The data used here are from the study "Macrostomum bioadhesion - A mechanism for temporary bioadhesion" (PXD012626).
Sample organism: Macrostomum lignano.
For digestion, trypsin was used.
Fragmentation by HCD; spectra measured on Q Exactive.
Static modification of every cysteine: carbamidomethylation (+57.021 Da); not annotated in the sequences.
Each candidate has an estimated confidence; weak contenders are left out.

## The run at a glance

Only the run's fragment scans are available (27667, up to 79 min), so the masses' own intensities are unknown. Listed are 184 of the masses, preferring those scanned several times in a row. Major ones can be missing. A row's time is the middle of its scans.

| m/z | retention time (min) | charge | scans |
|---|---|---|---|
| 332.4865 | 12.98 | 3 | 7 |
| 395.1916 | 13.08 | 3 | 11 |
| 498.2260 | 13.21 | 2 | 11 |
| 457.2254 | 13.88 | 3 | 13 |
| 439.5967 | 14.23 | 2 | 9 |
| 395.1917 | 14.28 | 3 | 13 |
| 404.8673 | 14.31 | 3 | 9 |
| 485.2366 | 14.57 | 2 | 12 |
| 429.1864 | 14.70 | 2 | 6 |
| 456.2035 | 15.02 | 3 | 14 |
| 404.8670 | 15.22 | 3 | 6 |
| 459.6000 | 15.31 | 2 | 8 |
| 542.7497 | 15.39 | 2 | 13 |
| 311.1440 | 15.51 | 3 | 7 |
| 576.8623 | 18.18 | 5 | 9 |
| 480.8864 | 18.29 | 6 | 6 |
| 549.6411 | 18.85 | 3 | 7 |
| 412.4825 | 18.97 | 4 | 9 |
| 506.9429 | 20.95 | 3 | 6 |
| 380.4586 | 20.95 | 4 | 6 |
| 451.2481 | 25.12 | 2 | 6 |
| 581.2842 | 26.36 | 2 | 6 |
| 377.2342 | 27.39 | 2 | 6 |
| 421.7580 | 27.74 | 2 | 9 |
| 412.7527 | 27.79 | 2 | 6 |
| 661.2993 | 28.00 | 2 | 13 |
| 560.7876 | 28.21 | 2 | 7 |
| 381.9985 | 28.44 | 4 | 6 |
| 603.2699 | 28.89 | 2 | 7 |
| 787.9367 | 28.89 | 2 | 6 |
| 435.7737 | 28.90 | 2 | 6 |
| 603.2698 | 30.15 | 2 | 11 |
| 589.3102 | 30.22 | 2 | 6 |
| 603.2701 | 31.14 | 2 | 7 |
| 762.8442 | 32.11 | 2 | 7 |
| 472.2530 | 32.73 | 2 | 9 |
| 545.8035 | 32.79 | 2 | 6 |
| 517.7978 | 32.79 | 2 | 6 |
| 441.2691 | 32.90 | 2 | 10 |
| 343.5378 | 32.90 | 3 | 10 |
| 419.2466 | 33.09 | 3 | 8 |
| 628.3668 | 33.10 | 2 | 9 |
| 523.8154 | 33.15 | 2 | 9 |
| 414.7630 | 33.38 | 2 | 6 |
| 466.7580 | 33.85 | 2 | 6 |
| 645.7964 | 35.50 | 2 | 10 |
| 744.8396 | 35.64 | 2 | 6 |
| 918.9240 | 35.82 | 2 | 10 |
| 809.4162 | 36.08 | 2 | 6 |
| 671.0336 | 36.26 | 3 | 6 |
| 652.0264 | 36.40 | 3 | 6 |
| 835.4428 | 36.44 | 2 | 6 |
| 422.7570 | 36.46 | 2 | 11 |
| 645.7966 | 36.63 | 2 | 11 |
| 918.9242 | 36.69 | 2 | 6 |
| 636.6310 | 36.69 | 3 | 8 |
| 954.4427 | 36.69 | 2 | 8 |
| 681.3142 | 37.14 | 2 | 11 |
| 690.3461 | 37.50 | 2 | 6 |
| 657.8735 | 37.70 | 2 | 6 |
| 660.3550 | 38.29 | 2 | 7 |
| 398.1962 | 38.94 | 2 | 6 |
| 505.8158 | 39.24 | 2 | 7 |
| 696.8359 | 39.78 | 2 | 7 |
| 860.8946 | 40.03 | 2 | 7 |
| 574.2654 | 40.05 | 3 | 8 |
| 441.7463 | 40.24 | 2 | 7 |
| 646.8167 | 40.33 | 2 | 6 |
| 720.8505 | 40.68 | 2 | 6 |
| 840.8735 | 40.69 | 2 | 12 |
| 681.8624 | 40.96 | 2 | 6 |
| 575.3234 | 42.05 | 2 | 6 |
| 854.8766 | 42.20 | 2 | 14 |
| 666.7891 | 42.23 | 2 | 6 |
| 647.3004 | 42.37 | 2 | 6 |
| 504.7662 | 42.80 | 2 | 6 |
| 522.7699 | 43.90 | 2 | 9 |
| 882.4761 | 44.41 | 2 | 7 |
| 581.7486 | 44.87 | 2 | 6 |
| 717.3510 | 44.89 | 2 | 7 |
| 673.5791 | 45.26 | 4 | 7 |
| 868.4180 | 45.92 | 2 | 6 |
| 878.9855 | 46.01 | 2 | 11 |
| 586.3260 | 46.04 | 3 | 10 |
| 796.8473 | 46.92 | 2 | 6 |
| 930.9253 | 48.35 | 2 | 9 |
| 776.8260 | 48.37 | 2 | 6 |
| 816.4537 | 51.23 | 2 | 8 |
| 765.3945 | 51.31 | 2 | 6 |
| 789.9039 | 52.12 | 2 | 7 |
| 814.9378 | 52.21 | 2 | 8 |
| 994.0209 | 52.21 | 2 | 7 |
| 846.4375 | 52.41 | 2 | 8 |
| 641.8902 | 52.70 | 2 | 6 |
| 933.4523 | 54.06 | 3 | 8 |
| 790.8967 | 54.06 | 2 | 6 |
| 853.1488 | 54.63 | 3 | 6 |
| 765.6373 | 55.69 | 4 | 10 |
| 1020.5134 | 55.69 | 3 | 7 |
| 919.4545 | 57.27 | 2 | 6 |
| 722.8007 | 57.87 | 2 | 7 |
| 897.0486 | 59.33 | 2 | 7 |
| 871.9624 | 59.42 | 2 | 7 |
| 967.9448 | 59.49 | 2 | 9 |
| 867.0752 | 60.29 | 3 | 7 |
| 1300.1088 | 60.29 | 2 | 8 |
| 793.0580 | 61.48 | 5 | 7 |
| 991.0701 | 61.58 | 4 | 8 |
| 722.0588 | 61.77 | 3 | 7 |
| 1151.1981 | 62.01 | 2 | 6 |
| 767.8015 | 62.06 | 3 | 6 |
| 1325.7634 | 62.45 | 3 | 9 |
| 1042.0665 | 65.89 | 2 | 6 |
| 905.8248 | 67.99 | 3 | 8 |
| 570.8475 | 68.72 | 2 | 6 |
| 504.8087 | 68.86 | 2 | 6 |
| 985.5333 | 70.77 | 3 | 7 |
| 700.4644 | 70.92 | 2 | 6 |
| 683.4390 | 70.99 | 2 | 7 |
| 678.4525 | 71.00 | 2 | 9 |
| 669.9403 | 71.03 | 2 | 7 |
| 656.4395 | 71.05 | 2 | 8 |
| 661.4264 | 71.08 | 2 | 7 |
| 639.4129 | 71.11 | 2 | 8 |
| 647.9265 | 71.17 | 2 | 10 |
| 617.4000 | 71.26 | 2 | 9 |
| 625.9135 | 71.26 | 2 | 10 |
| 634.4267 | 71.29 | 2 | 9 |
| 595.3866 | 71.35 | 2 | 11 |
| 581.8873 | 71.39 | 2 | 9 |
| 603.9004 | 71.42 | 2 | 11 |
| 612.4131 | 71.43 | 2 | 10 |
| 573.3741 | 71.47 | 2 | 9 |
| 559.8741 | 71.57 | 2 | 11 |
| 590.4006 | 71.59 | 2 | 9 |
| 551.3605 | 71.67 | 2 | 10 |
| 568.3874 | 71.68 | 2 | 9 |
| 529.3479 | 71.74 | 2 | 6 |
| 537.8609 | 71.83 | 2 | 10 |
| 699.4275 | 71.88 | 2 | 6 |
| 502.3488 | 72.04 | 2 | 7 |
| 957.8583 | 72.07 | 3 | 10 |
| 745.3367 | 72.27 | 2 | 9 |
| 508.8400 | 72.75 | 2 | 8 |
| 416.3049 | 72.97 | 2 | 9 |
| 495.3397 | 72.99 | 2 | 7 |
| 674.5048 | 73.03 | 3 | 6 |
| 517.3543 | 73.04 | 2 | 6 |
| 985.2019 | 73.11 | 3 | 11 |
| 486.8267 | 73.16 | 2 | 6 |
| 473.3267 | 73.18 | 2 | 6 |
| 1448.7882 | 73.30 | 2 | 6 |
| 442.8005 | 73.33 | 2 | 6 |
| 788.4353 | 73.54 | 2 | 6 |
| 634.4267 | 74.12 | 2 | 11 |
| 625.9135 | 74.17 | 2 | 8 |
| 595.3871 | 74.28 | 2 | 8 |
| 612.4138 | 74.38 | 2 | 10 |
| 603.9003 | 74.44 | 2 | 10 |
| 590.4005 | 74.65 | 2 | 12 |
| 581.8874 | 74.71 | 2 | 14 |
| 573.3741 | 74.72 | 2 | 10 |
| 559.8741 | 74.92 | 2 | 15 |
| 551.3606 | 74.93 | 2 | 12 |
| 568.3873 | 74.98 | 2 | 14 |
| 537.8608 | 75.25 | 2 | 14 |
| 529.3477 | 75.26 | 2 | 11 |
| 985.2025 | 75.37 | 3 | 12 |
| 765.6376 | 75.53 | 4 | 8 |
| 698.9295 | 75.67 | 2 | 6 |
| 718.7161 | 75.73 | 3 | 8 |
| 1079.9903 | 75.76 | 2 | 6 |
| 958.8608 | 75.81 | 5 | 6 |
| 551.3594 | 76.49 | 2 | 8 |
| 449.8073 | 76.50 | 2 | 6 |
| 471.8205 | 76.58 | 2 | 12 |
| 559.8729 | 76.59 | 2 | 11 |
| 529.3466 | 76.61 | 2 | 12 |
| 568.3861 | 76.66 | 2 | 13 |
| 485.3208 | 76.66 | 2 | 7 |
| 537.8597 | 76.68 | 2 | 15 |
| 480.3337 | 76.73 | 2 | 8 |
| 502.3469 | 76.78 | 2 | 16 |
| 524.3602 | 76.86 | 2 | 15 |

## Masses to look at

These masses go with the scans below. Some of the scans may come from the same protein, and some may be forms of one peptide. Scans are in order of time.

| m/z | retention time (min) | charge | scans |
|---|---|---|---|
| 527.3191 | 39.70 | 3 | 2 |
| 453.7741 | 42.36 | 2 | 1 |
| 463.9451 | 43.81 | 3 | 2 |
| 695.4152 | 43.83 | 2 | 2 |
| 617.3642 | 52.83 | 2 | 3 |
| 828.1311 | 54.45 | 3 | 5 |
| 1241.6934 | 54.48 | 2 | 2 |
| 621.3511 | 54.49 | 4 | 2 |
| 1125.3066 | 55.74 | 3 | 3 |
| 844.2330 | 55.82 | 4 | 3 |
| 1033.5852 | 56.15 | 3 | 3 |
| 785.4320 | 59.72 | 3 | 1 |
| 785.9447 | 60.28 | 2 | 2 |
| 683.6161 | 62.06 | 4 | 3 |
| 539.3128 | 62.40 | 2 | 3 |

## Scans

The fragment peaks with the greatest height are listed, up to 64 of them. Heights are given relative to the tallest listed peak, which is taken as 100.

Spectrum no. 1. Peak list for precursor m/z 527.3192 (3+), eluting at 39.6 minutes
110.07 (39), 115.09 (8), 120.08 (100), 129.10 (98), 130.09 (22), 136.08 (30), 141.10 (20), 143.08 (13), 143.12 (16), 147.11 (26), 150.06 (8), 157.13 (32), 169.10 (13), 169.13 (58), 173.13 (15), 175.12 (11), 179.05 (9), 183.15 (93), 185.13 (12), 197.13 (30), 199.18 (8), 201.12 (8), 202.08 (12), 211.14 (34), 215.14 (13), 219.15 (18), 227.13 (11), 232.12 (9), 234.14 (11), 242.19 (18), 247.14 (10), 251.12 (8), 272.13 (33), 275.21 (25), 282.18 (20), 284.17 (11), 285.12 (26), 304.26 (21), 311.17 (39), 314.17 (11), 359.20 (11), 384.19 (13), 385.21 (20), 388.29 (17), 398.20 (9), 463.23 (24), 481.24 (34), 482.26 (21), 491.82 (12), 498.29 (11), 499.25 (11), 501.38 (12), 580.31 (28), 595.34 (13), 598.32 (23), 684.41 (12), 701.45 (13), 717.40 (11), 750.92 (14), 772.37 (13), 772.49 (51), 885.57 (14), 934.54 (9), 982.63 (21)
Ranking: {"PVNSTVPIAAEILKK": "confident"}
Fragment assignments: 129.10 y_1-H2O | 130.09 y_1-NH3 | 147.11 y_1 | 169.13 a_2 | 197.13 b_2 | 272.13 int AAE | 275.21 y_2 | 282.18 int PIA | 311.17 b_3 | 314.17 int AEI | 385.21 int STVP | 388.29 y_3 | 398.20 b_4 | 481.24 b_5-H2O | 482.26 int PIAAE | 491.82 y_9++ | 499.25 b_5 | 501.38 y_4 | 580.31 b_6-H2O | 595.34 int PIAAEI | 598.32 b_6 | 701.45 y_6 | 772.49 y_7 | 885.57 y_8 | 982.63 y_9

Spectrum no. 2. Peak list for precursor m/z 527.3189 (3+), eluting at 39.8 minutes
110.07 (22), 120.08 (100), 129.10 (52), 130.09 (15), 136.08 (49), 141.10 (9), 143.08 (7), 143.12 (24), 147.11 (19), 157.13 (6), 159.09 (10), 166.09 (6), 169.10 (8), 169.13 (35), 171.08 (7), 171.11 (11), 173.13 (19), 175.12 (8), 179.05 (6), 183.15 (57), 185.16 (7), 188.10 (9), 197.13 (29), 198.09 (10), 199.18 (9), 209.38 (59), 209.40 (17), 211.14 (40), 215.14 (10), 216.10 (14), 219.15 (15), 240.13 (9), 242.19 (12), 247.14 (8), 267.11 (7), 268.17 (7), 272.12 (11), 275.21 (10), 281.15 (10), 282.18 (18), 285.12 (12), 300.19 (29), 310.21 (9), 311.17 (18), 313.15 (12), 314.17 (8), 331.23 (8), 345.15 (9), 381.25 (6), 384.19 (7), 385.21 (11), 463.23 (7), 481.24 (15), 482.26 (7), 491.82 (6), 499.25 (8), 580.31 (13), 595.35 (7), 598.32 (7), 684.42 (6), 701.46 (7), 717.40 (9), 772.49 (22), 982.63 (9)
The same precursor as scan 1 and at about the same time. Recurring here: scan 1's b_5, b_6, y_1, y_2, y_6, y_7, y_9 and y_9++.
Ranking: {"PVNSTVPIAAEILKK": "confident"}
Fragment assignments: 129.10 y_1-H2O | 130.09 y_1-NH3 | 147.11 y_1 | 169.13 a_2 | 197.13 b_2 | 272.12 int AAE | 275.21 y_2 | 282.18 int PIA | 310.21 int VPI | 311.17 b_3 | 314.17 int AEI | 381.25 int VPIA | 385.21 int STVP | 481.24 b_5-H2O | 482.26 int PIAAE | 491.82 y_9++ | 499.25 b_5 | 580.31 b_6-H2O | 595.35 int PIAAEI | 598.32 b_6 | 701.46 y_6 | 772.49 y_7 | 982.63 y_9

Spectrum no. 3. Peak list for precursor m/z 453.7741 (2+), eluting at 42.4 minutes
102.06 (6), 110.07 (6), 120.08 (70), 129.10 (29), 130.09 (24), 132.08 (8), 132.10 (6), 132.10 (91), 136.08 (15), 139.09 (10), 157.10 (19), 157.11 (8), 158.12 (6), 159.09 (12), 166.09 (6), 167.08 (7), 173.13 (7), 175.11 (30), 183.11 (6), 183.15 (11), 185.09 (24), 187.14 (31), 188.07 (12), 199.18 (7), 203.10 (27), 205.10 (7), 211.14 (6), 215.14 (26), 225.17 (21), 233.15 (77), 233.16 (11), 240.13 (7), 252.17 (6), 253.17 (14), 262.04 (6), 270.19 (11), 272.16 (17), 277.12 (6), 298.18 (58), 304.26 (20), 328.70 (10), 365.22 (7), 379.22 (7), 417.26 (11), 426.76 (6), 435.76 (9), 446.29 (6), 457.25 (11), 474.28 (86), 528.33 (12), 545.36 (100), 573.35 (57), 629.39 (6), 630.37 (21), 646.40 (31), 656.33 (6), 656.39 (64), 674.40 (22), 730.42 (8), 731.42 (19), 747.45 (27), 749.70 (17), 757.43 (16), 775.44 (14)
Ranking: {"RLFGVTTL": "confident"}
Fragment assignments: 120.08 Imm-F | 129.10 int GV-CO | 132.10 y_1 | 157.10 int GV | 175.11 int TT-CO | 185.09 int TT-H2O | 203.10 int TT | 205.10 int FG | 215.14 y_2-H2O | 233.15 y_2 | 253.17 b_2-NH3 | 270.19 b_2 | 328.70 b_6-H2O++ | 379.22 b_7-H2O++ | 417.26 b_3 | 446.29 a_4 | 457.25 b_4-NH3 | 474.28 b_4 | 545.36 a_5 | 573.35 b_5 | 646.40 a_6 | 656.39 b_6-H2O | 674.40 b_6 | 747.45 a_7 | 757.43 b_7-H2O | 775.44 b_7

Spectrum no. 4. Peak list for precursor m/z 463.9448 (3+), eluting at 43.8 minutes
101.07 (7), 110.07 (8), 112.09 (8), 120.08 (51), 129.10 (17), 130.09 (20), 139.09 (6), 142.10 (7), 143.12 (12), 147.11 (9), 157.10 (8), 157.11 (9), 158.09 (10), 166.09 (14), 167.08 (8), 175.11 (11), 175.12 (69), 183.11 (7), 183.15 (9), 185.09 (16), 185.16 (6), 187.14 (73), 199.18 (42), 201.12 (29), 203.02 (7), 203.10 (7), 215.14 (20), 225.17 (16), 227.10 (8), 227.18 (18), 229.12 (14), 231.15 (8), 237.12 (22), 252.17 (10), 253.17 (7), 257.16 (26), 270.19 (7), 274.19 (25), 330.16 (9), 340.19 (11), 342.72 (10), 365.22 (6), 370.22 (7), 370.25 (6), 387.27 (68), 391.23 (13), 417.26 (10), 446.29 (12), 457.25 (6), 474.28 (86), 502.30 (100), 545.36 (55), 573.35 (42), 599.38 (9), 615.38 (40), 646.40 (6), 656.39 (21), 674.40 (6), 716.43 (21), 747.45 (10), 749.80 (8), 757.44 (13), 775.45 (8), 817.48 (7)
Compared with scan 3, the neutral mass is about 483.28 Da heavier. Recurring here: that scan's b_2, b_3, b_4, b_5, b_6 and b_7. Moved by the same mass: scan 3's y_1 to 615.38 (y_5 here), y_2 to 716.43 (y_6 here).
Ranking: {"RLFGVTTLDIVR": "confident"}
Fragment assignments: 112.09 Imm-R-NH3 | 120.08 Imm-F | 129.10 int GV-CO | 157.10 int GV | 157.11 y_1-H2O | 158.09 y_1-NH3 | 175.11 int TT-CO | 175.12 y_1 | 183.11 int VT-H2O | 185.09 int TT-H2O | 187.14 int TL-CO | 201.12 int VT | 203.10 int TT | 215.14 int TL | 229.12 int LD | 253.17 b_2-NH3 | 257.16 y_2-NH3 | 270.19 b_2 | 274.19 y_2 | 330.16 int TLD | 370.25 y_3-NH3 | 387.27 y_3 | 417.26 b_3 | 446.29 a_4 | 457.25 b_4-NH3 | 474.28 b_4 | 502.30 y_4 | 545.36 a_5 | 573.35 b_5 | 615.38 y_5 | 646.40 a_6 | 656.39 b_6-H2O | 674.40 b_6 | 716.43 y_6 | 747.45 a_7 | 757.44 b_7-H2O | 775.45 b_7 | 817.48 y_7

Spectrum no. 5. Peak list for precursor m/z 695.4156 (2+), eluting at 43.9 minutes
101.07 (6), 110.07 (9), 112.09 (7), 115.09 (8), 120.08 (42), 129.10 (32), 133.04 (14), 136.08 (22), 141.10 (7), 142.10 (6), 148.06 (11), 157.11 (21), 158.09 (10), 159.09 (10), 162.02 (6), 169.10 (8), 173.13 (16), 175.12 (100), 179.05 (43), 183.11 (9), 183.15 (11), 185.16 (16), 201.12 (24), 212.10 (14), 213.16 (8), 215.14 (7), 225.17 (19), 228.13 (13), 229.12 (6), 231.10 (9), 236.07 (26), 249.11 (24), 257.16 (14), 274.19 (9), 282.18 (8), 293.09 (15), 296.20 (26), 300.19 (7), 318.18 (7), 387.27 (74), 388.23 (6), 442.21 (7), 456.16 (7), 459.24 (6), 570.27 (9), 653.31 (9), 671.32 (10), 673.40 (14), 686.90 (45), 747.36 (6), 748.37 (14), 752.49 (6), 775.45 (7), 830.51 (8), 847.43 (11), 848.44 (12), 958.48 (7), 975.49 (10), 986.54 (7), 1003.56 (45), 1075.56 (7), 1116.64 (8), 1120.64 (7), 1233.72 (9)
Same neutral mass as scan 4, at another charge and at about the same time. The peaks in common include that scan's b_7, y_1, y_2 and y_3.
Ranking: {"RLFGVTTLDIVR": "confident"}
Fragment assignments: 112.09 Imm-R-NH3 | 120.08 Imm-F | 157.11 y_1-H2O | 158.09 y_1-NH3 | 175.12 y_1 | 257.16 y_2-NH3 | 274.19 y_2 | 318.18 int LFG | 387.27 y_3 | 388.23 b_7++ | 686.90 precursor-NH3++ | 775.45 b_7 | 986.54 b_9-NH3 | 1003.56 b_9 | 1116.64 b_10 | 1120.64 y_10 | 1233.72 y_11

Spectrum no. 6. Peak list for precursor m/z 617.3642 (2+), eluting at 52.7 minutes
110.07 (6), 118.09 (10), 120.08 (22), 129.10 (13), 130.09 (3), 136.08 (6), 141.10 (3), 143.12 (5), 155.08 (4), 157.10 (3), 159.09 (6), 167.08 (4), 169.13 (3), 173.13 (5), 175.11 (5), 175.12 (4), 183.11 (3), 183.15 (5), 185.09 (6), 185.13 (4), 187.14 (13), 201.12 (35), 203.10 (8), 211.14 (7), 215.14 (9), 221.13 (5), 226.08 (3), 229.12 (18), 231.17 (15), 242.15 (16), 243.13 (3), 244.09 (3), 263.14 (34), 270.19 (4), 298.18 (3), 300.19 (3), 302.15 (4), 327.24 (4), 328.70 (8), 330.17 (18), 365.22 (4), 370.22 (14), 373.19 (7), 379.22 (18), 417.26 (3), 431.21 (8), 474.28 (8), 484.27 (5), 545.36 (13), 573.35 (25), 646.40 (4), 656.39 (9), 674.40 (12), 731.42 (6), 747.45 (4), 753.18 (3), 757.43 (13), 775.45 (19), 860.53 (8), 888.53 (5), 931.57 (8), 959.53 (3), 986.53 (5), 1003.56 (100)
Compared with scan 4, the neutral mass is about 156.10 Da lighter. Shared peaks include that scan's b_2, b_3, b_4, b_5, b_6 and b_7. Shifted by that mass: scan 4's y_2 to 118.09 (y_1 here), y_3 to 231.17 (y_2 here).
Ranking: {"RLFGVTTLDIV": "confident"}
Fragment assignments: 118.09 y_1 | 120.08 Imm-F | 129.10 int GV-CO | 157.10 int GV | 173.13 int VT-CO | 175.11 int TT-CO | 183.11 int VT-H2O | 185.09 int TT-H2O | 187.14 int TL-CO | 201.12 int VT | 203.10 int TT | 215.14 int TL | 229.12 int LD | 231.17 y_2 | 270.19 b_2 | 328.70 b_6-H2O++ | 330.17 int TLD | 379.22 b_7-H2O++ | 417.26 b_3 | 431.21 int TTLD | 474.28 b_4 | 545.36 a_5 | 573.35 b_5 | 646.40 a_6 | 656.39 b_6-H2O | 674.40 b_6 | 747.45 a_7 | 757.43 b_7-H2O | 775.45 b_7 | 860.53 a_8 | 888.53 b_8 | 986.53 b_9-NH3 | 1003.56 b_9

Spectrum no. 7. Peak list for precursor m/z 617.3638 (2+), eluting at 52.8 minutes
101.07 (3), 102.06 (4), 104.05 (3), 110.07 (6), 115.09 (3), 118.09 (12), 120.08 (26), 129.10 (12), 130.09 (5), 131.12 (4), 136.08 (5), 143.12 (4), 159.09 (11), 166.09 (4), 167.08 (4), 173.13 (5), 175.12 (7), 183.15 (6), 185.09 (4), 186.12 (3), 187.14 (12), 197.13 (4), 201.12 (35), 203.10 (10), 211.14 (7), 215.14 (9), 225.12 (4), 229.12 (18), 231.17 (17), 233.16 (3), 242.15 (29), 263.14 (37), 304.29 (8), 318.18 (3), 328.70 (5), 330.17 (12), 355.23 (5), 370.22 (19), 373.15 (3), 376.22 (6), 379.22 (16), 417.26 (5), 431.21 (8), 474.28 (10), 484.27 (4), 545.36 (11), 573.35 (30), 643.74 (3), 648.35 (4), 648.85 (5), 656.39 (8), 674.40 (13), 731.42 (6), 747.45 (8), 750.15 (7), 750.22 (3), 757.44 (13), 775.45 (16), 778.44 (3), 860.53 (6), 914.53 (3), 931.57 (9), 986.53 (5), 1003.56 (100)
The same precursor as scan 6 and at about the same time. The peaks in common include that scan's b_3, b_4, b_5, b_6, b_7, b_9, y_1 and y_2.
Ranking: {"RLFGVTTLDIV": "confident"}
Fragment assignments: 118.09 y_1 | 120.08 Imm-F | 173.13 int VT-CO | 185.09 int TT-H2O | 187.14 int TL-CO | 197.13 int TL-H2O | 201.12 int VT | 203.10 int TT | 215.14 int TL | 229.12 int LD | 231.17 y_2 | 318.18 int LFG | 328.70 b_6-H2O++ | 330.17 int TLD | 379.22 b_7-H2O++ | 417.26 b_3 | 431.21 int TTLD | 474.28 b_4 | 545.36 a_5 | 573.35 b_5 | 656.39 b_6-H2O | 674.40 b_6 | 747.45 a_7 | 757.44 b_7-H2O | 775.45 b_7 | 986.53 b_9-NH3 | 1003.56 b_9

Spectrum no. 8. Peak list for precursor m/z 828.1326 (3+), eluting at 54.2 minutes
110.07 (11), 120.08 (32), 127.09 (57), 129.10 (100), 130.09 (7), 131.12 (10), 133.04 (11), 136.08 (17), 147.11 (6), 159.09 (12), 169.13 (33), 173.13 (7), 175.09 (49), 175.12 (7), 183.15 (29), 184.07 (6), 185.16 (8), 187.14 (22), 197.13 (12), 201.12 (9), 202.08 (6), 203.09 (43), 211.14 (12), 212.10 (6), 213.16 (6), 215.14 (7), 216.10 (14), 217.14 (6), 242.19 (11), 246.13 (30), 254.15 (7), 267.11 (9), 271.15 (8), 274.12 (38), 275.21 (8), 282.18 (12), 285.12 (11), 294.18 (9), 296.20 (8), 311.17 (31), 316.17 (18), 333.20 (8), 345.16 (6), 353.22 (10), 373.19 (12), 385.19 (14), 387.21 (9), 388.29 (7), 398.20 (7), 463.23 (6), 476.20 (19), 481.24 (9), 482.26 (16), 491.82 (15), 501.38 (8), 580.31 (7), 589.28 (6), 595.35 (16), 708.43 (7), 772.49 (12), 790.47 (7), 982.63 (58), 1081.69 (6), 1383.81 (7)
Compared with scan 1, this peptide measures about 902.44 Da heavier. Recurring here: scan 1's y_1, y_2, y_3, y_4, y_7, y_9 and y_9++.
Ranking: {"AMICIVTNPVNSTVPIAAEILKK": "confident"}
Fragment assignments: 129.10 y_1-H2O | 130.09 y_1-NH3 | 133.04 Imm-C(cam) | 147.11 y_1 | 175.09 a_2 | 203.09 b_2 | 275.21 y_2 | 282.18 int PIA | 311.17 int NPV | 316.17 b_3 | 353.22 int PIAA | 373.19 int CIV | 387.21 int ICI | 388.29 y_3 | 398.20 int PVNS | 476.20 b_4 | 482.26 int PIAAE | 491.82 y_9++ | 501.38 y_4 | 589.28 b_5 | 595.35 int PIAAEI | 772.49 y_7 | 790.47 y_15++ | 982.63 y_9 | 1081.69 y_10 | 1383.81 y_13

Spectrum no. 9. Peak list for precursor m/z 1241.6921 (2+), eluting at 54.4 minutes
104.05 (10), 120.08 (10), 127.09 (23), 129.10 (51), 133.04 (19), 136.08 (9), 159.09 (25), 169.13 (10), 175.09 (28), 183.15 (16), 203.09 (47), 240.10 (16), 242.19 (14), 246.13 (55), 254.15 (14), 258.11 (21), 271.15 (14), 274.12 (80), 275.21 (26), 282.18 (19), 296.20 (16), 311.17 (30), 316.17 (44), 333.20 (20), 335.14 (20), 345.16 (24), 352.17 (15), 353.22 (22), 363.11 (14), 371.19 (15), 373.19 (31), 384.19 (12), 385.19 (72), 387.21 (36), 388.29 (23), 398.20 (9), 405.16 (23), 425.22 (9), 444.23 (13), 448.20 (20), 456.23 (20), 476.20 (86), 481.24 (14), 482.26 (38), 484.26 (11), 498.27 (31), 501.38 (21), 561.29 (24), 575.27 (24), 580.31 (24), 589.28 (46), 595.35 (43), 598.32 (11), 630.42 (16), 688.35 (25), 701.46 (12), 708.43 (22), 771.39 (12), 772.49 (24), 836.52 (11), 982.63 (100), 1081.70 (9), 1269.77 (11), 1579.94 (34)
Same neutral mass as scan 8, in a different charge state and at about the same time. Recurring here: scan 8's b_4, b_5, y_2, y_3, y_4, y_7, y_9 and y_10.
Ranking: {"AMICIVTNPVNSTVPIAAEILKK": "confident"}
Fragment assignments: 104.05 Imm-M | 129.10 y_1-H2O | 133.04 Imm-C(cam) | 175.09 a_2 | 203.09 b_2 | 275.21 y_2 | 282.18 int PIA | 311.17 int NPV | 316.17 b_3 | 353.22 int PIAA | 373.19 int CIV | 387.21 int ICI | 388.29 y_3 | 398.20 int PVNS | 405.16 int MIC | 448.20 a_4 | 476.20 b_4 | 482.26 int PIAAE | 501.38 y_4 | 561.29 a_5 | 589.28 b_5 | 595.35 int PIAAEI | 598.32 int PVNSTV | 630.42 y_5 | 688.35 b_6 | 701.46 y_6 | 771.39 b_7-H2O | 772.49 y_7 | 982.63 y_9 | 1081.70 y_10 | 1269.77 y_12 | 1579.94 y_15

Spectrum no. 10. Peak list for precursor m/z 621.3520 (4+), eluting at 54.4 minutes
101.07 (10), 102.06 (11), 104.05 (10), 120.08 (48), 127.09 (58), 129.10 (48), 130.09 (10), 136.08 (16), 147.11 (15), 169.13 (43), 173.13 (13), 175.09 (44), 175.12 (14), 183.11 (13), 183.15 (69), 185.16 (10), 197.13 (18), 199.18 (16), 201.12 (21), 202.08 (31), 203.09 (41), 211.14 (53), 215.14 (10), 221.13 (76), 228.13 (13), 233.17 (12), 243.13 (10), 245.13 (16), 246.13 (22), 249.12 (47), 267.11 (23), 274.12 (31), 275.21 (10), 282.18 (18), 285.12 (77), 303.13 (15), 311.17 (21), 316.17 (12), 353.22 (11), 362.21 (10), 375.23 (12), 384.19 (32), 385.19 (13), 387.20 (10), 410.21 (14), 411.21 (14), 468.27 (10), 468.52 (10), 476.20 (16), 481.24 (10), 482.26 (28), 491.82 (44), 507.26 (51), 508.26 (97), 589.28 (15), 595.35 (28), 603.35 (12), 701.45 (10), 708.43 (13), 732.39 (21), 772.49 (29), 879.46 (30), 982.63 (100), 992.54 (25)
Same neutral mass as scan 8, at another charge and at about the same time. Shared peaks include scan 8's b_3, b_4, b_5, y_1, y_2, y_7, y_9 and y_9++.
Ranking: {"AMICIVTNPVNSTVPIAAEILKK": "fairly confident"}
Fragment assignments: 102.06 Imm-E | 104.05 Imm-M | 129.10 y_1-H2O | 130.09 y_1-NH3 | 147.11 y_1 | 175.09 a_2 | 203.09 b_2 | 275.21 y_2 | 282.18 int PIA | 285.12 int NST-H2O | 303.13 int NST | 311.17 int NPV | 316.17 b_3 | 353.22 int PIAA | 387.20 int ICI | 476.20 b_4 | 482.26 int PIAAE | 491.82 y_9++ | 589.28 b_5 | 595.35 int PIAAEI | 701.45 y_6 | 772.49 y_7 | 982.63 y_9

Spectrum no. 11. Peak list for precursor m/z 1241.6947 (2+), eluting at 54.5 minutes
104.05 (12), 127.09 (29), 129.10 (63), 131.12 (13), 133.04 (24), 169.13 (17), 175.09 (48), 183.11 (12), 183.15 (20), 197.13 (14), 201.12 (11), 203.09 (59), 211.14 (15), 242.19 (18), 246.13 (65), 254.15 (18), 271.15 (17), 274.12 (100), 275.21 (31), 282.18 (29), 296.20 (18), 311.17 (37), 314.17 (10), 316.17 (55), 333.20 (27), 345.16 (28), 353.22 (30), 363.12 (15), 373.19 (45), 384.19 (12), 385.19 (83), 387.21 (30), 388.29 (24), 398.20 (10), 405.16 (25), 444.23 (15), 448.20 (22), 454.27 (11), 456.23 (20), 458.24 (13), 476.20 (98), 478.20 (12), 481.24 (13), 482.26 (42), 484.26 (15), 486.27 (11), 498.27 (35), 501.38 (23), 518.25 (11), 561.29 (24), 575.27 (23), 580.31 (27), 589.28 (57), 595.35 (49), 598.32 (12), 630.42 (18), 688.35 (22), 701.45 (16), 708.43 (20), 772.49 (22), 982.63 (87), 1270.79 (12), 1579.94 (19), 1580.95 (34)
Same neutral mass as scan 8, in a different charge state and at about the same time. Shared peaks include scan 8's b_3, b_4, b_5, y_2, y_3, y_4, y_7 and y_9.
Ranking: {"AMICIVTNPVNSTVPIAAEILKK": "confident"}
Fragment assignments: 104.05 Imm-M | 129.10 y_1-H2O | 133.04 Imm-C(cam) | 175.09 a_2 | 203.09 b_2 | 275.21 y_2 | 282.18 int PIA | 311.17 int NPV | 314.17 int AEI | 316.17 b_3 | 353.22 int PIAA | 373.19 int CIV | 387.21 int ICI | 388.29 y_3 | 398.20 int PVNS | 405.16 int MIC | 448.20 a_4 | 476.20 b_4 | 482.26 int PIAAE | 486.27 int ICIV | 501.38 y_4 | 518.25 int MICI | 561.29 a_5 | 589.28 b_5 | 595.35 int PIAAEI | 598.32 int PVNSTV | 630.42 y_5 | 688.35 b_6 | 701.45 y_6 | 772.49 y_7 | 982.63 y_9 | 1579.94 y_15 | 1580.95 y_15 M+1

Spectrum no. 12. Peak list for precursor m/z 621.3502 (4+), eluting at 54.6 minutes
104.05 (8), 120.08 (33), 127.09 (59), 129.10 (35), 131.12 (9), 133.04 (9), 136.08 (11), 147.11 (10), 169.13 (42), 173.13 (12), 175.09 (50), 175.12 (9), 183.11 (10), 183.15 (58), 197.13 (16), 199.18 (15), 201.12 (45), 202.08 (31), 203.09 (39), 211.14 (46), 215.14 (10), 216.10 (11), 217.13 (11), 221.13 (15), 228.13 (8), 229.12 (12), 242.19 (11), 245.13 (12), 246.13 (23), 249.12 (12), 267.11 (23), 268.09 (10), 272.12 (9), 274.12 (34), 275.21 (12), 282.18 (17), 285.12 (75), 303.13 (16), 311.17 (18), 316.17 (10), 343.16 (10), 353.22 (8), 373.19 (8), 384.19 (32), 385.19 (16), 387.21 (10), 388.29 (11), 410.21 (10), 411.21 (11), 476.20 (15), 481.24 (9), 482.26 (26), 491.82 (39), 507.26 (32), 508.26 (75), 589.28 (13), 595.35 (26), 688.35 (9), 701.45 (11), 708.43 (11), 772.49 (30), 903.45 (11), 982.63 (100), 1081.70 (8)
The same neutral mass as scan 9, in a different charge state and at about the same time. Shared peaks include that scan's b_5, b_6, y_2, y_3, y_6, y_7, y_9 and y_10.
Ranking: {"AMICIVTNPVNSTVPIAAEILKK": "confident"}
Fragment assignments: 104.05 Imm-M | 129.10 y_1-H2O | 133.04 Imm-C(cam) | 147.11 y_1 | 175.09 a_2 | 203.09 b_2 | 272.12 int AAE | 275.21 y_2 | 282.18 int PIA | 285.12 int NST-H2O | 303.13 int NST | 311.17 int NPV | 316.17 b_3 | 353.22 int PIAA | 373.19 int CIV | 387.21 int ICI | 388.29 y_3 | 476.20 b_4 | 482.26 int PIAAE | 491.82 y_9++ | 589.28 b_5 | 595.35 int PIAAEI | 688.35 b_6 | 701.45 y_6 | 772.49 y_7 | 903.45 b_8 | 982.63 y_9 | 1081.70 y_10

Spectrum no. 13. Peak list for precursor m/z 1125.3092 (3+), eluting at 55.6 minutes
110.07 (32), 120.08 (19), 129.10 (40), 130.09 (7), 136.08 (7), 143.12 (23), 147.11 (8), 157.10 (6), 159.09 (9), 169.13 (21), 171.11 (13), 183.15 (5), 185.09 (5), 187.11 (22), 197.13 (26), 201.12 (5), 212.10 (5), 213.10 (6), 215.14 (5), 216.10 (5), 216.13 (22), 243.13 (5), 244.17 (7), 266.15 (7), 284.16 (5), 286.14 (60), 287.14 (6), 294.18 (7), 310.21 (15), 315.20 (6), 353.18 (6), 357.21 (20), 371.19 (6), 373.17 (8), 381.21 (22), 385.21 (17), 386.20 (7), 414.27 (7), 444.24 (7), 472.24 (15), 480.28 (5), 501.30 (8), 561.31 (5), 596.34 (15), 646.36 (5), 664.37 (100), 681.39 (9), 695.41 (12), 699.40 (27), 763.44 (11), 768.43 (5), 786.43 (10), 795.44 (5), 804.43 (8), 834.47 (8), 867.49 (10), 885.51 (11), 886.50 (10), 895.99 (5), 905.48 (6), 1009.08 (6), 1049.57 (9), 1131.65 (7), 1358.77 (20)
Ranking: {"GLDVSKVSVPVIGGHSGVTIIPVISQAVPSVSFK": "confident"}
Fragment assignments: 110.07 Imm-H | 120.08 Imm-F | 129.10 y_1-H2O | 130.09 y_1-NH3 | 143.12 a_2 | 147.11 y_1 | 157.10 int GV | 169.13 int VP-CO | 171.11 b_2 | 185.09 int PS | 187.11 int VS | 197.13 int VP | 201.12 int VT | 215.14 int TI | 216.10 int SQ | 216.13 int SK | 284.16 y_5++ | 286.14 b_3 | 287.14 int SQA | 294.18 y_2 | 310.21 int PVI | 315.20 int VSK | 357.21 a_4 | 371.19 int PSVS | 381.21 y_3 | 385.21 b_4 | 386.20 int SQAV | 414.27 int VSKV | 444.24 a_5 | 472.24 b_5 | 480.28 y_4 | 561.31 int PVIGGH | 596.34 int PVISQA | 646.36 y_6-H2O | 664.37 y_6 | 681.39 b_7-H2O | 699.40 b_7 | 763.44 y_7 | 768.43 b_8-H2O | 786.43 b_8 | 795.44 b_17++ | 834.47 y_8 | 867.49 b_9-H2O | 885.51 b_9 | 886.50 b_19-H2O++ | 1049.57 y_10 | 1358.77 y_13

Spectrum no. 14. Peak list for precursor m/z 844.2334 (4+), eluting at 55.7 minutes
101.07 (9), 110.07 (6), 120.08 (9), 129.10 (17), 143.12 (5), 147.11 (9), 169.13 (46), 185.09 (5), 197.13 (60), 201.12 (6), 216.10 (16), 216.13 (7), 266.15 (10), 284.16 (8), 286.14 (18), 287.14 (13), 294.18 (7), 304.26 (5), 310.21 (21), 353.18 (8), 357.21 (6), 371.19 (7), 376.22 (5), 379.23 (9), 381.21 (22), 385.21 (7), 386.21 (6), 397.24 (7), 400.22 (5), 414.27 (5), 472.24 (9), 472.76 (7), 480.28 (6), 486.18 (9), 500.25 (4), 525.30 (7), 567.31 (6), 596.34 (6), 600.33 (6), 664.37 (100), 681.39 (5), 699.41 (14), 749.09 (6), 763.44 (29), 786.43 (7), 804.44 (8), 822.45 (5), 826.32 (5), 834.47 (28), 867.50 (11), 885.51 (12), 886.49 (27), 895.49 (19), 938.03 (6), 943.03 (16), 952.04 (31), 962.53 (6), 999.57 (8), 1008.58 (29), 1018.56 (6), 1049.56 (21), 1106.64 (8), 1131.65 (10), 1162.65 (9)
The same neutral mass as scan 13, in a different charge state and at about the same time. Shared peaks include that scan's y_2, y_3, y_4, y_5++, y_6, y_7, y_8 and y_10.
Ranking: {"GLDVSKVSVPVIGGHSGVTIIPVISQAVPSVSFK": "confident"}
Fragment assignments: 101.07 Imm-Q | 110.07 Imm-H | 120.08 Imm-F | 129.10 y_1-H2O | 143.12 a_2 | 147.11 y_1 | 169.13 int VP-CO | 185.09 int PS | 197.13 int VP | 201.12 int VT | 216.10 int SQ | 216.13 int SK | 284.16 y_5++ | 286.14 b_3 | 287.14 int SQA | 294.18 y_2 | 310.21 int PVI | 357.21 a_4 | 371.19 int PSVS | 381.21 y_3 | 385.21 b_4 | 386.21 int SQAV | 397.24 int PVIS | 400.22 int ISQA | 414.27 int VSKV | 472.24 b_5 | 472.76 y_9-H2O++ | 480.28 y_4 | 525.30 int PVISQ | 567.31 y_5 | 596.34 int PVISQA | 600.33 b_6 | 664.37 y_6 | 681.39 b_7-H2O | 699.41 b_7 | 763.44 y_7 | 786.43 b_8 | 834.47 y_8 | 867.50 b_9-H2O | 885.51 b_9 | 886.49 b_19-H2O++ | 895.49 b_19++ | 943.03 b_20-H2O++ | 952.04 b_20++ | 962.53 y_9 | 999.57 b_21-H2O++ | 1008.58 b_21++ | 1049.56 y_10 | 1106.64 b_23++ | 1162.65 y_11

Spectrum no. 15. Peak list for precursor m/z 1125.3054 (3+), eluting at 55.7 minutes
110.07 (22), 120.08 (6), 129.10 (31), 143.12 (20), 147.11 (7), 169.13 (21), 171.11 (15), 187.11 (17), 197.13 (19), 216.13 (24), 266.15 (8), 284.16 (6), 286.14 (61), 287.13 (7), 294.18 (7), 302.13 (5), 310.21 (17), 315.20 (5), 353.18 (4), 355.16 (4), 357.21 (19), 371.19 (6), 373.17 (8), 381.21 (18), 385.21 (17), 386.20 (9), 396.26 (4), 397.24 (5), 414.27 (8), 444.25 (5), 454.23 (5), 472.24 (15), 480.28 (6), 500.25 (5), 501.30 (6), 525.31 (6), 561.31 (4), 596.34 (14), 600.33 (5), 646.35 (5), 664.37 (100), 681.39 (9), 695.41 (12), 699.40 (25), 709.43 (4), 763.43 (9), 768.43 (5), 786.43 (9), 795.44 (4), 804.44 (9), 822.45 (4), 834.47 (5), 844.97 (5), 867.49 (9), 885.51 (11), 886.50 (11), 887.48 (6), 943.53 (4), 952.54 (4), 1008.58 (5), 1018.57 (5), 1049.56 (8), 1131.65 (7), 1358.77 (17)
Same neutral mass as scan 14, in a different charge state and at about the same time. The peaks in common include scan 14's y_2, y_3, y_4, y_5++, y_6, y_7, y_8 and y_10.
Ranking: {"GLDVSKVSVPVIGGHSGVTIIPVISQAVPSVSFK": "confident"}
Fragment assignments: 110.07 Imm-H | 120.08 Imm-F | 129.10 y_1-H2O | 143.12 a_2 | 147.11 y_1 | 169.13 int VP-CO | 171.11 b_2 | 187.11 int VS | 197.13 int VP | 216.13 int SK | 284.16 y_5++ | 286.14 b_3 | 287.13 int SQA | 294.18 y_2 | 302.13 int DVS | 310.21 int PVI | 315.20 int VSK | 357.21 a_4 | 371.19 int PSVS | 381.21 y_3 | 385.21 b_4 | 386.20 int SQAV | 397.24 int PVIS | 414.27 int VSKV | 444.25 a_5 | 454.23 b_5-H2O | 472.24 b_5 | 480.28 y_4 | 525.31 int PVISQ | 561.31 int PVIGGH | 596.34 int PVISQA | 600.33 b_6 | 646.35 y_6-H2O | 664.37 y_6 | 681.39 b_7-H2O | 699.40 b_7 | 763.43 y_7 | 768.43 b_8-H2O | 786.43 b_8 | 795.44 b_17++ | 834.47 y_8 | 844.97 b_18++ | 867.49 b_9-H2O | 885.51 b_9 | 886.50 b_19-H2O++ | 1008.58 b_21++ | 1049.56 y_10 | 1358.77 y_13

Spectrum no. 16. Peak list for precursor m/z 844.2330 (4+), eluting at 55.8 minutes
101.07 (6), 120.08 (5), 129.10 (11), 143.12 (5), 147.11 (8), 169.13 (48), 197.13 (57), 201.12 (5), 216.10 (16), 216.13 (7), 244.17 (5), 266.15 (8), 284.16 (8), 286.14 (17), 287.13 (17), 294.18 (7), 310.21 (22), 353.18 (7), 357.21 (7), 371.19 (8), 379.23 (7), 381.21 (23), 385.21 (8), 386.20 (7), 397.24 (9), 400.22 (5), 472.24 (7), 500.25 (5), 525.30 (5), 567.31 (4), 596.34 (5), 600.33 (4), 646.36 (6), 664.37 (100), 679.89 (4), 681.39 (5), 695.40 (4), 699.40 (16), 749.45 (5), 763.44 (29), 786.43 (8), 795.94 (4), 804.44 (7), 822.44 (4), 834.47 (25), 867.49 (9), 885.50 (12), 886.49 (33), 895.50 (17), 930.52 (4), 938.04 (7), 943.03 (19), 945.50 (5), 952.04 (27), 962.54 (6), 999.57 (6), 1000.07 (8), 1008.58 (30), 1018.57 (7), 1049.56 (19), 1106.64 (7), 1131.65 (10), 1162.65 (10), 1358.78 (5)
The same precursor as scan 14 and at about the same time. Recurring here: scan 14's y_5, y_5++, y_6, y_7, y_8, y_9, y_10 and y_11.
Ranking: {"GLDVSKVSVPVIGGHSGVTIIPVISQAVPSVSFK": "confident"}
Fragment assignments: 101.07 Imm-Q | 120.08 Imm-F | 129.10 y_1-H2O | 143.12 a_2 | 147.11 y_1 | 169.13 int VP-CO | 197.13 int VP | 201.12 int VT | 216.10 int SQ | 216.13 int SK | 284.16 y_5++ | 286.14 b_3 | 287.13 int SQA | 294.18 y_2 | 310.21 int PVI | 357.21 a_4 | 371.19 int PSVS | 381.21 y_3 | 385.21 b_4 | 386.20 int SQAV | 397.24 int PVIS | 400.22 int ISQA | 472.24 b_5 | 525.30 int PVISQ | 567.31 y_5 | 596.34 int PVISQA | 600.33 b_6 | 646.36 y_6-H2O | 664.37 y_6 | 679.89 y_13++ | 681.39 b_7-H2O | 699.40 b_7 | 763.44 y_7 | 786.43 b_8 | 834.47 y_8 | 867.49 b_9-H2O | 885.50 b_9 | 886.49 b_19-H2O++ | 895.50 b_19++ | 943.03 b_20-H2O++ | 945.50 y_9-NH3 | 952.04 b_20++ | 962.54 y_9 | 999.57 b_21-H2O++ | 1000.07 b_21-NH3++ | 1008.58 b_21++ | 1049.56 y_10 | 1106.64 b_23++ | 1162.65 y_11

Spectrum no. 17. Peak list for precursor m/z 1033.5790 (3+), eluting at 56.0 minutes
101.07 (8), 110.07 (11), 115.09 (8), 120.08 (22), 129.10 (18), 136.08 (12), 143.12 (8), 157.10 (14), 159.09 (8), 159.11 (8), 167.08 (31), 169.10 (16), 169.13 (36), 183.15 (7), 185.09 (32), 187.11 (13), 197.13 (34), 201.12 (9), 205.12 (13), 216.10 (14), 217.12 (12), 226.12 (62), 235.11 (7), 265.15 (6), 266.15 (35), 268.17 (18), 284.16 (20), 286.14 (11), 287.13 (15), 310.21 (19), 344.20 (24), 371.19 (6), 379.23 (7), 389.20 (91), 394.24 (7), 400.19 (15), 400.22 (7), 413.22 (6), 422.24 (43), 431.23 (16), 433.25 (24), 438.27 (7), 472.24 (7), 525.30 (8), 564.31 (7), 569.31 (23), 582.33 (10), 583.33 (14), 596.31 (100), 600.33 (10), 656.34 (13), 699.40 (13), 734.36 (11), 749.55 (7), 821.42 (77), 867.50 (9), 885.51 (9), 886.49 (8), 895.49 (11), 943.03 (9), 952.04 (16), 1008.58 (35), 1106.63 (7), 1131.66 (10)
Relative to scan 15, the neutral mass is about 275.18 Da lighter. Shared peaks include scan 15's b_3, b_5, b_6, b_7, b_9 and b_21++.
Ranking: {"GLDVSKVSVPVIGGHSGVTIIPVISQAVPSVS": "fairly confident"}
Fragment assignments: 101.07 Imm-Q | 110.07 Imm-H | 143.12 a_2 | 187.11 y_2-H2O | 205.12 y_2 | 266.15 int SVP-H2O | 268.17 int AVP | 284.16 int SVP | 286.14 b_3 | 287.13 int SQA | 310.21 int PVI | 371.19 y_4-H2O | 389.20 y_4 | 400.22 int ISQA | 472.24 b_5 | 525.30 int PVISQ | 582.33 b_6-H2O | 600.33 b_6 | 699.40 b_7 | 867.50 b_9-H2O | 885.51 b_9 | 886.49 b_19-H2O++ | 895.49 b_19++ | 943.03 b_20-H2O++ | 952.04 b_20++ | 1008.58 b_21++ | 1106.63 b_23++

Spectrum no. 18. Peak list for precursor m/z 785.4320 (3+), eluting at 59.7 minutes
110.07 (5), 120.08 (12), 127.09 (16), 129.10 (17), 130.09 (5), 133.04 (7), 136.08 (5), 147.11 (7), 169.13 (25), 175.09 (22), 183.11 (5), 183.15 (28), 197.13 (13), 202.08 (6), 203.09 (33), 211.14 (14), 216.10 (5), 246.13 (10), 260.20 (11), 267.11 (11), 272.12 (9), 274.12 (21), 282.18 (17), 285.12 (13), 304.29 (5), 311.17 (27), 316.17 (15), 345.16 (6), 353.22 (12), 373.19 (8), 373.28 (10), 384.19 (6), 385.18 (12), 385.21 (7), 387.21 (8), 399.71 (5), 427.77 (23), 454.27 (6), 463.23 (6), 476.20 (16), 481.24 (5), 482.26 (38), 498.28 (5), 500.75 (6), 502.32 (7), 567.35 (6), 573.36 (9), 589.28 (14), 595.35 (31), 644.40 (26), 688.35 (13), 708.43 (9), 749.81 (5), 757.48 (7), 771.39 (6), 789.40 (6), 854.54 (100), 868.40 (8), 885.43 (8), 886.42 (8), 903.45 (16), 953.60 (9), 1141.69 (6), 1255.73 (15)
Against scan 9, the neutral mass is about 128.10 Da lighter. Shared peaks include that scan's b_2, b_3, b_4, b_5 and b_6. Moved by the same mass: scan 9's y_2 to 147.11 (y_1 here), y_3 to 260.20 (y_2 here), y_4 to 373.28 (y_3 here), y_5 to 502.32 (y_4 here), y_6 to 573.36 (y_5 here).
Ranking: {"AMICIVTNPVNSTVPIAAEILK": "confident"}
Fragment assignments: 129.10 y_1-H2O | 130.09 y_1-NH3 | 133.04 Imm-C(cam) | 147.11 y_1 | 169.13 int PV-CO | 175.09 a_2 | 183.15 int PI-CO | 197.13 int PV | 202.08 int NS | 203.09 b_2 | 211.14 int PI | 216.10 int TN | 246.13 int IC-CO | 260.20 y_2 | 272.12 int AAE | 274.12 int IC | 282.18 int PIA | 311.17 int NPV | 316.17 b_3 | 353.22 int PIAA | 373.19 int CIV | 373.28 y_3 | 385.21 int STVP | 387.21 int ICI | 427.77 y_8++ | 476.20 b_4 | 482.26 int PIAAE | 502.32 y_4 | 573.36 y_5 | 589.28 b_5 | 595.35 int PIAAEI | 644.40 y_6 | 688.35 b_6 | 757.48 y_7 | 771.39 b_7-H2O | 789.40 b_7 | 854.54 y_8 | 885.43 b_8-H2O | 886.42 b_8-NH3 | 903.45 b_8 | 953.60 y_9 | 1141.69 y_11 | 1255.73 y_12

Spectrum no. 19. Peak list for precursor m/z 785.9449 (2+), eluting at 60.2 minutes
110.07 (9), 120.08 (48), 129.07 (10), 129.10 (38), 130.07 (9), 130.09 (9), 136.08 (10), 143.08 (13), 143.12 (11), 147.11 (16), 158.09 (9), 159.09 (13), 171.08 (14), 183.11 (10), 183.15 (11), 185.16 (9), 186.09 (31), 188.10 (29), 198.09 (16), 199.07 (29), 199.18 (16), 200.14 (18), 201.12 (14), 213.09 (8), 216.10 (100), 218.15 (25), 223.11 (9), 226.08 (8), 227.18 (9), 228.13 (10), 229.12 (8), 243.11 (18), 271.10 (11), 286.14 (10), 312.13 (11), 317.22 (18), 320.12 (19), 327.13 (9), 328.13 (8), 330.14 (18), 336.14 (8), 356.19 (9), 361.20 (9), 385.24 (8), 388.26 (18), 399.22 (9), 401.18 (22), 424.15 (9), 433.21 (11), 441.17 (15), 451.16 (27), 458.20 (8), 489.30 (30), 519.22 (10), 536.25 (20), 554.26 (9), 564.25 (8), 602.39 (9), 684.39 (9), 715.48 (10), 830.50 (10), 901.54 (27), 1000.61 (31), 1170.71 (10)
Ranking: {"NTNAGIVADLITAVAK": "confident"}
Fragment assignments: 129.07 int AG | 129.10 y_1-H2O | 130.09 y_1-NH3 | 147.11 y_1 | 158.09 int NA-CO | 186.09 int NA | 188.10 a_2 | 198.09 b_2-H2O | 199.07 b_2-NH3 | 199.18 int LI-CO | 200.14 y_2-H2O | 201.12 y_2-NH3 | 216.10 b_2 | 218.15 y_2 | 227.18 int LI | 229.12 int DL | 243.11 int NAG | 286.14 int VAD | 312.13 b_3-H2O | 317.22 y_3 | 330.14 b_3 | 356.19 int NAGI | 385.24 int ITAV | 388.26 y_4 | 399.22 int IVAD | 401.18 b_4 | 441.17 b_5-NH3 | 458.20 b_5 | 489.30 y_5 | 554.26 b_6-NH3 | 602.39 y_6 | 715.48 y_7 | 830.50 y_8 | 901.54 y_9 | 1000.61 y_10 | 1170.71 y_12

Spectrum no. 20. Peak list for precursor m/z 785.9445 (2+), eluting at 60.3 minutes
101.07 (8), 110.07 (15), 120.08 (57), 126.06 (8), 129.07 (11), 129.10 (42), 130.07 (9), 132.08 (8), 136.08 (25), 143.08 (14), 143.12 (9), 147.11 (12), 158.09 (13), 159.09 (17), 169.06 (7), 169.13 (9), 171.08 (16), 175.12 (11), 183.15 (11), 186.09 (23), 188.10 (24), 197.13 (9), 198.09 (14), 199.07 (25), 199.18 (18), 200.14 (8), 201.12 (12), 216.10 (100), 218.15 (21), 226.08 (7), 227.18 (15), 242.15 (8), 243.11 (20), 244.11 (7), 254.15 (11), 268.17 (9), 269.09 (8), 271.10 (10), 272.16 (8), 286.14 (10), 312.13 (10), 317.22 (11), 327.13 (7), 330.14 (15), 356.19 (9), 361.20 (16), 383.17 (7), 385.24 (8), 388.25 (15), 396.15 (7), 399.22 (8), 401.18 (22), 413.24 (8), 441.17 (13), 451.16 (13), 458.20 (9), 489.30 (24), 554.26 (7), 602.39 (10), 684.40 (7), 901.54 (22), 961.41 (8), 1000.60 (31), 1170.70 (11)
Same precursor as scan 19 and at about the same time. Shared peaks include that scan's y_2, y_3, y_4, y_5, y_6, y_9, y_10 and y_12.
Ranking: {"NTNAGIVADLITAVAK": "confident"}
Fragment assignments: 101.07 int AG-CO | 129.07 int AG | 129.10 y_1-H2O | 147.11 y_1 | 158.09 int NA-CO | 186.09 int NA | 188.10 a_2 | 198.09 b_2-H2O | 199.07 b_2-NH3 | 199.18 int LI-CO | 200.14 y_2-H2O | 201.12 y_2-NH3 | 216.10 b_2 | 218.15 y_2 | 227.18 int LI | 242.15 int AGI | 243.11 int NAG | 254.15 int TAV-H2O | 272.16 int TAV | 286.14 int VAD | 312.13 b_3-H2O | 317.22 y_3 | 330.14 b_3 | 356.19 int NAGI | 383.17 b_4-H2O | 385.24 int ITAV | 388.25 y_4 | 399.22 int IVAD | 401.18 b_4 | 413.24 int ADLI | 441.17 b_5-NH3 | 458.20 b_5 | 489.30 y_5 | 554.26 b_6-NH3 | 602.39 y_6 | 901.54 y_9 | 1000.60 y_10 | 1170.70 y_12

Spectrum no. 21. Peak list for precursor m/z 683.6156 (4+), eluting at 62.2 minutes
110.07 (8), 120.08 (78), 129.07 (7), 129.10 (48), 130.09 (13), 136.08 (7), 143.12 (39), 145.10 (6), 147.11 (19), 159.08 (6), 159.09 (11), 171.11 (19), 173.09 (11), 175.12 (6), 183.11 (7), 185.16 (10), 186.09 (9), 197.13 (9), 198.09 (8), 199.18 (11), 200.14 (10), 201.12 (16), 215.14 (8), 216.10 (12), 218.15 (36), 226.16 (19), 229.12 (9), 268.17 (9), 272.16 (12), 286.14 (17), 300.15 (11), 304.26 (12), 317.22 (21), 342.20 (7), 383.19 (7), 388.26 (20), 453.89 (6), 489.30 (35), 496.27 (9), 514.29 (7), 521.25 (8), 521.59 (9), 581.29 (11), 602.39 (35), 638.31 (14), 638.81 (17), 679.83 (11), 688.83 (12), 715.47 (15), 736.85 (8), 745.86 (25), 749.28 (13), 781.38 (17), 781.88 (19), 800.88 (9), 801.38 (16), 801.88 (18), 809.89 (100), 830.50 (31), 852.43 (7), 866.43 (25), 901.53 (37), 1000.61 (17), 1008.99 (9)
Against scan 19, the neutral mass is about 1160.56 Da heavier. Shared peaks include that scan's y_3, y_4, y_5, y_6, y_7, y_8, y_9 and y_10.
Ranking: {"KPGMTRDDLFNTNAGIVADLITAVAK": "confident"}
Fragment assignments: 120.08 Imm-F | 129.07 int AG | 129.10 y_1-H2O | 130.09 y_1-NH3 | 143.12 int GI-CO | 145.10 int TA-CO | 147.11 y_1 | 171.11 int GI | 173.09 int TA | 186.09 int NA | 197.13 int IT-H2O | 198.09 int NT-H2O | 200.14 y_2-H2O | 201.12 y_2-NH3 | 215.14 int IT | 216.10 int NT | 218.15 y_2 | 226.16 b_2 | 229.12 int DL | 272.16 int TAV | 286.14 int VAD | 300.15 int ADL | 317.22 y_3 | 342.20 int DLI | 388.26 y_4 | 489.30 y_5 | 521.25 b_14+++ | 521.59 b_14+++ M+1 | 581.29 b_10++ | 602.39 y_6 | 638.31 b_11++ | 638.81 b_11++ M+1 | 679.83 b_12-H2O++ | 688.83 b_12++ | 715.47 y_7 | 736.85 b_13-H2O++ | 745.86 b_13++ | 781.38 b_14++ | 781.88 b_14++ M+1 | 800.88 b_15-H2O++ | 801.38 b_15-NH3++ | 801.88 b_15-NH3++ M+1 | 809.89 b_15++ | 830.50 y_8 | 866.43 b_16++ | 901.53 y_9 | 1000.61 y_10 | 1008.99 b_19++

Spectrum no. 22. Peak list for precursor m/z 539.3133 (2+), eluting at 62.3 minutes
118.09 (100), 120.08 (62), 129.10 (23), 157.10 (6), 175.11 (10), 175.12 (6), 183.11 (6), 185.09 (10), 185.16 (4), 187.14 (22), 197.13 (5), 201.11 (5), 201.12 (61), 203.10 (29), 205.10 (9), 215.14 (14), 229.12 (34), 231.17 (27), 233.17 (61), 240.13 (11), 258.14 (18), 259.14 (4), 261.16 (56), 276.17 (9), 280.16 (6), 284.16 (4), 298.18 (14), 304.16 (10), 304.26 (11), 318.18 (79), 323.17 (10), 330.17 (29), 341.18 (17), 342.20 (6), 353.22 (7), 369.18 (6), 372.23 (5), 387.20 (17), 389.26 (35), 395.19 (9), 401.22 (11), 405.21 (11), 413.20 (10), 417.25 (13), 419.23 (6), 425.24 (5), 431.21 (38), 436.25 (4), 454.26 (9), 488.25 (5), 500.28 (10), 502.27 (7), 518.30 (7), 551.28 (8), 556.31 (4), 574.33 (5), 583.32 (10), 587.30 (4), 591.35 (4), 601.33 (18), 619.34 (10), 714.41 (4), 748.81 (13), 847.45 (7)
Relative to scan 7, the neutral mass is about 156.10 Da lighter. Recurring here: scan 7's y_1 and y_2. Moved by the same mass: scan 7's b_3 to 261.16 (b_2 here), b_4 to 318.18 (b_3 here), b_5 to 417.25 (b_4 here), b_6 to 518.30 (b_5 here), b_7 to 619.34 (b_6 here).
Ranking: {"LFGVTTLDIV": "confident"}
Fragment assignments: 118.09 y_1 | 120.08 Imm-F | 129.10 int GV-CO | 157.10 int GV | 175.11 int TT-CO | 183.11 int VT-H2O | 185.09 int TT-H2O | 187.14 int TL-CO | 197.13 int TL-H2O | 201.12 int VT | 203.10 int TT | 205.10 int FG | 215.14 int TL | 229.12 int LD | 231.17 y_2 | 233.17 a_2 | 240.13 int GVT-H2O | 258.14 int GVT | 261.16 b_2 | 304.16 int FGV | 318.18 b_3 | 330.17 int TLD | 342.20 int LDI | 389.26 a_4 | 405.21 int FGVT | 417.25 b_4 | 431.21 int TTLD | 500.28 b_5-H2O | 518.30 b_5 | 591.35 a_6 | 601.33 b_6-H2O | 619.34 b_6 | 714.41 b_7-H2O | 847.45 b_8

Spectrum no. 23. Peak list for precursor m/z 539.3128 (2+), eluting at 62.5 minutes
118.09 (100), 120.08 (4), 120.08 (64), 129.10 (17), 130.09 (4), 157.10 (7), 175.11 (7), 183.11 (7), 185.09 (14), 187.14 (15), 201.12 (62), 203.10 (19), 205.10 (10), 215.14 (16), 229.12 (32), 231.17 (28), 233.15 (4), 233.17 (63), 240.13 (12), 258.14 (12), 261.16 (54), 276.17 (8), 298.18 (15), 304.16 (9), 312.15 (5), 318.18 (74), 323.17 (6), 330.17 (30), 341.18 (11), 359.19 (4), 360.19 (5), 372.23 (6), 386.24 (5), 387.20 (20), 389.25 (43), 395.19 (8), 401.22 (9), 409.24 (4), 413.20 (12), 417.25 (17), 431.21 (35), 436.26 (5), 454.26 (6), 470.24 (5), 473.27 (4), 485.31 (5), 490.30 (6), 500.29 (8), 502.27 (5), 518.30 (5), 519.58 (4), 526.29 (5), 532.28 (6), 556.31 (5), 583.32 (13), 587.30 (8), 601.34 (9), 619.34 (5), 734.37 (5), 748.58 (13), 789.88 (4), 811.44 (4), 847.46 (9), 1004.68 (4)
Same precursor as scan 22 and at about the same time. The peaks in common include that scan's b_2, b_3, b_4, b_5, b_6, b_8, y_1 and y_2.
Ranking: {"LFGVTTLDIV": "confident"}
Fragment assignments: 118.09 y_1 | 120.08 Imm-F | 129.10 int GV-CO | 157.10 int GV | 175.11 int TT-CO | 183.11 int VT-H2O | 185.09 int TT-H2O | 187.14 int TL-CO | 201.12 int VT | 203.10 int TT | 205.10 int FG | 215.14 int TL | 229.12 int LD | 231.17 y_2 | 233.17 a_2 | 240.13 int GVT-H2O | 258.14 int GVT | 261.16 b_2 | 304.16 int FGV | 312.15 int TLD-H2O | 318.18 b_3 | 330.17 int TLD | 359.19 int GVTT | 389.25 a_4 | 417.25 b_4 | 431.21 int TTLD | 490.30 a_5 | 500.29 b_5-H2O | 518.30 b_5 | 601.34 b_6-H2O | 619.34 b_6 | 847.46 b_8

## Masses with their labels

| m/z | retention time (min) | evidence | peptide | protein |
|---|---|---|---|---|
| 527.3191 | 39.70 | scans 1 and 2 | PVNSTVPIAAEILKK | Malate dehydrogenase (A0A267H613) |
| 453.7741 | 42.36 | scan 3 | RLFGVTTL | Malate dehydrogenase (A0A267H613) |
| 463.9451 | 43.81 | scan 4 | RLFGVTTLDIVR | Malate dehydrogenase (A0A267H613) |
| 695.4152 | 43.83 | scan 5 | RLFGVTTLDIVR | Malate dehydrogenase (A0A267H613) |
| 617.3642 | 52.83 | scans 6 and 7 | RLFGVTTLDIV | Malate dehydrogenase (A0A267H613) |
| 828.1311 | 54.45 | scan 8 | AMICIVTNPVNSTVPIAAEILKK | Malate dehydrogenase (A0A267H613) |
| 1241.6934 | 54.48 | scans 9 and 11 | AMICIVTNPVNSTVPIAAEILKK | Malate dehydrogenase (A0A267H613) |
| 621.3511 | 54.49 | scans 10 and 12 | AMICIVTNPVNSTVPIAAEILKK | Malate dehydrogenase (A0A267H613) |
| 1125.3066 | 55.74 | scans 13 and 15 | GLDVSKVSVPVIGGHSGVTIIPVISQAVPSVSFK | Malate dehydrogenase (A0A267H613) |
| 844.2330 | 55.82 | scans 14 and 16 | GLDVSKVSVPVIGGHSGVTIIPVISQAVPSVSFK | Malate dehydrogenase (A0A267H613) |
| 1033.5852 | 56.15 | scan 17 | GLDVSKVSVPVIGGHSGVTIIPVISQAVPSVS | Malate dehydrogenase (A0A267H613) |
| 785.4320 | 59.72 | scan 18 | AMICIVTNPVNSTVPIAAEILK | Malate dehydrogenase (A0A267H613) |
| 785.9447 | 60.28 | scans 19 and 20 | NTNAGIVADLITAVAK | Malate dehydrogenase (A0A267H613) |
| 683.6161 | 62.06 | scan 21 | KPGMTRDDLFNTNAGIVADLITAVAK | Malate dehydrogenase (A0A267H613) |
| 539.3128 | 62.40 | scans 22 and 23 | LFGVTTLDIV | Malate dehydrogenase (A0A267H613) |

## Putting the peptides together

- Scans 1, 2, 3, 4, 5, 6, 7, 8, 9, 10, 11, 12, 13, 14, 15, 16, 17, 18, 19, 20, 21, 22 and 23: 11 peptides of Malate dehydrogenase (BOX15_Mlig032304g3, A0A267H613). These scans cover residues 113-138, 143-165, 173-184 and 194-227 of its 346 residues.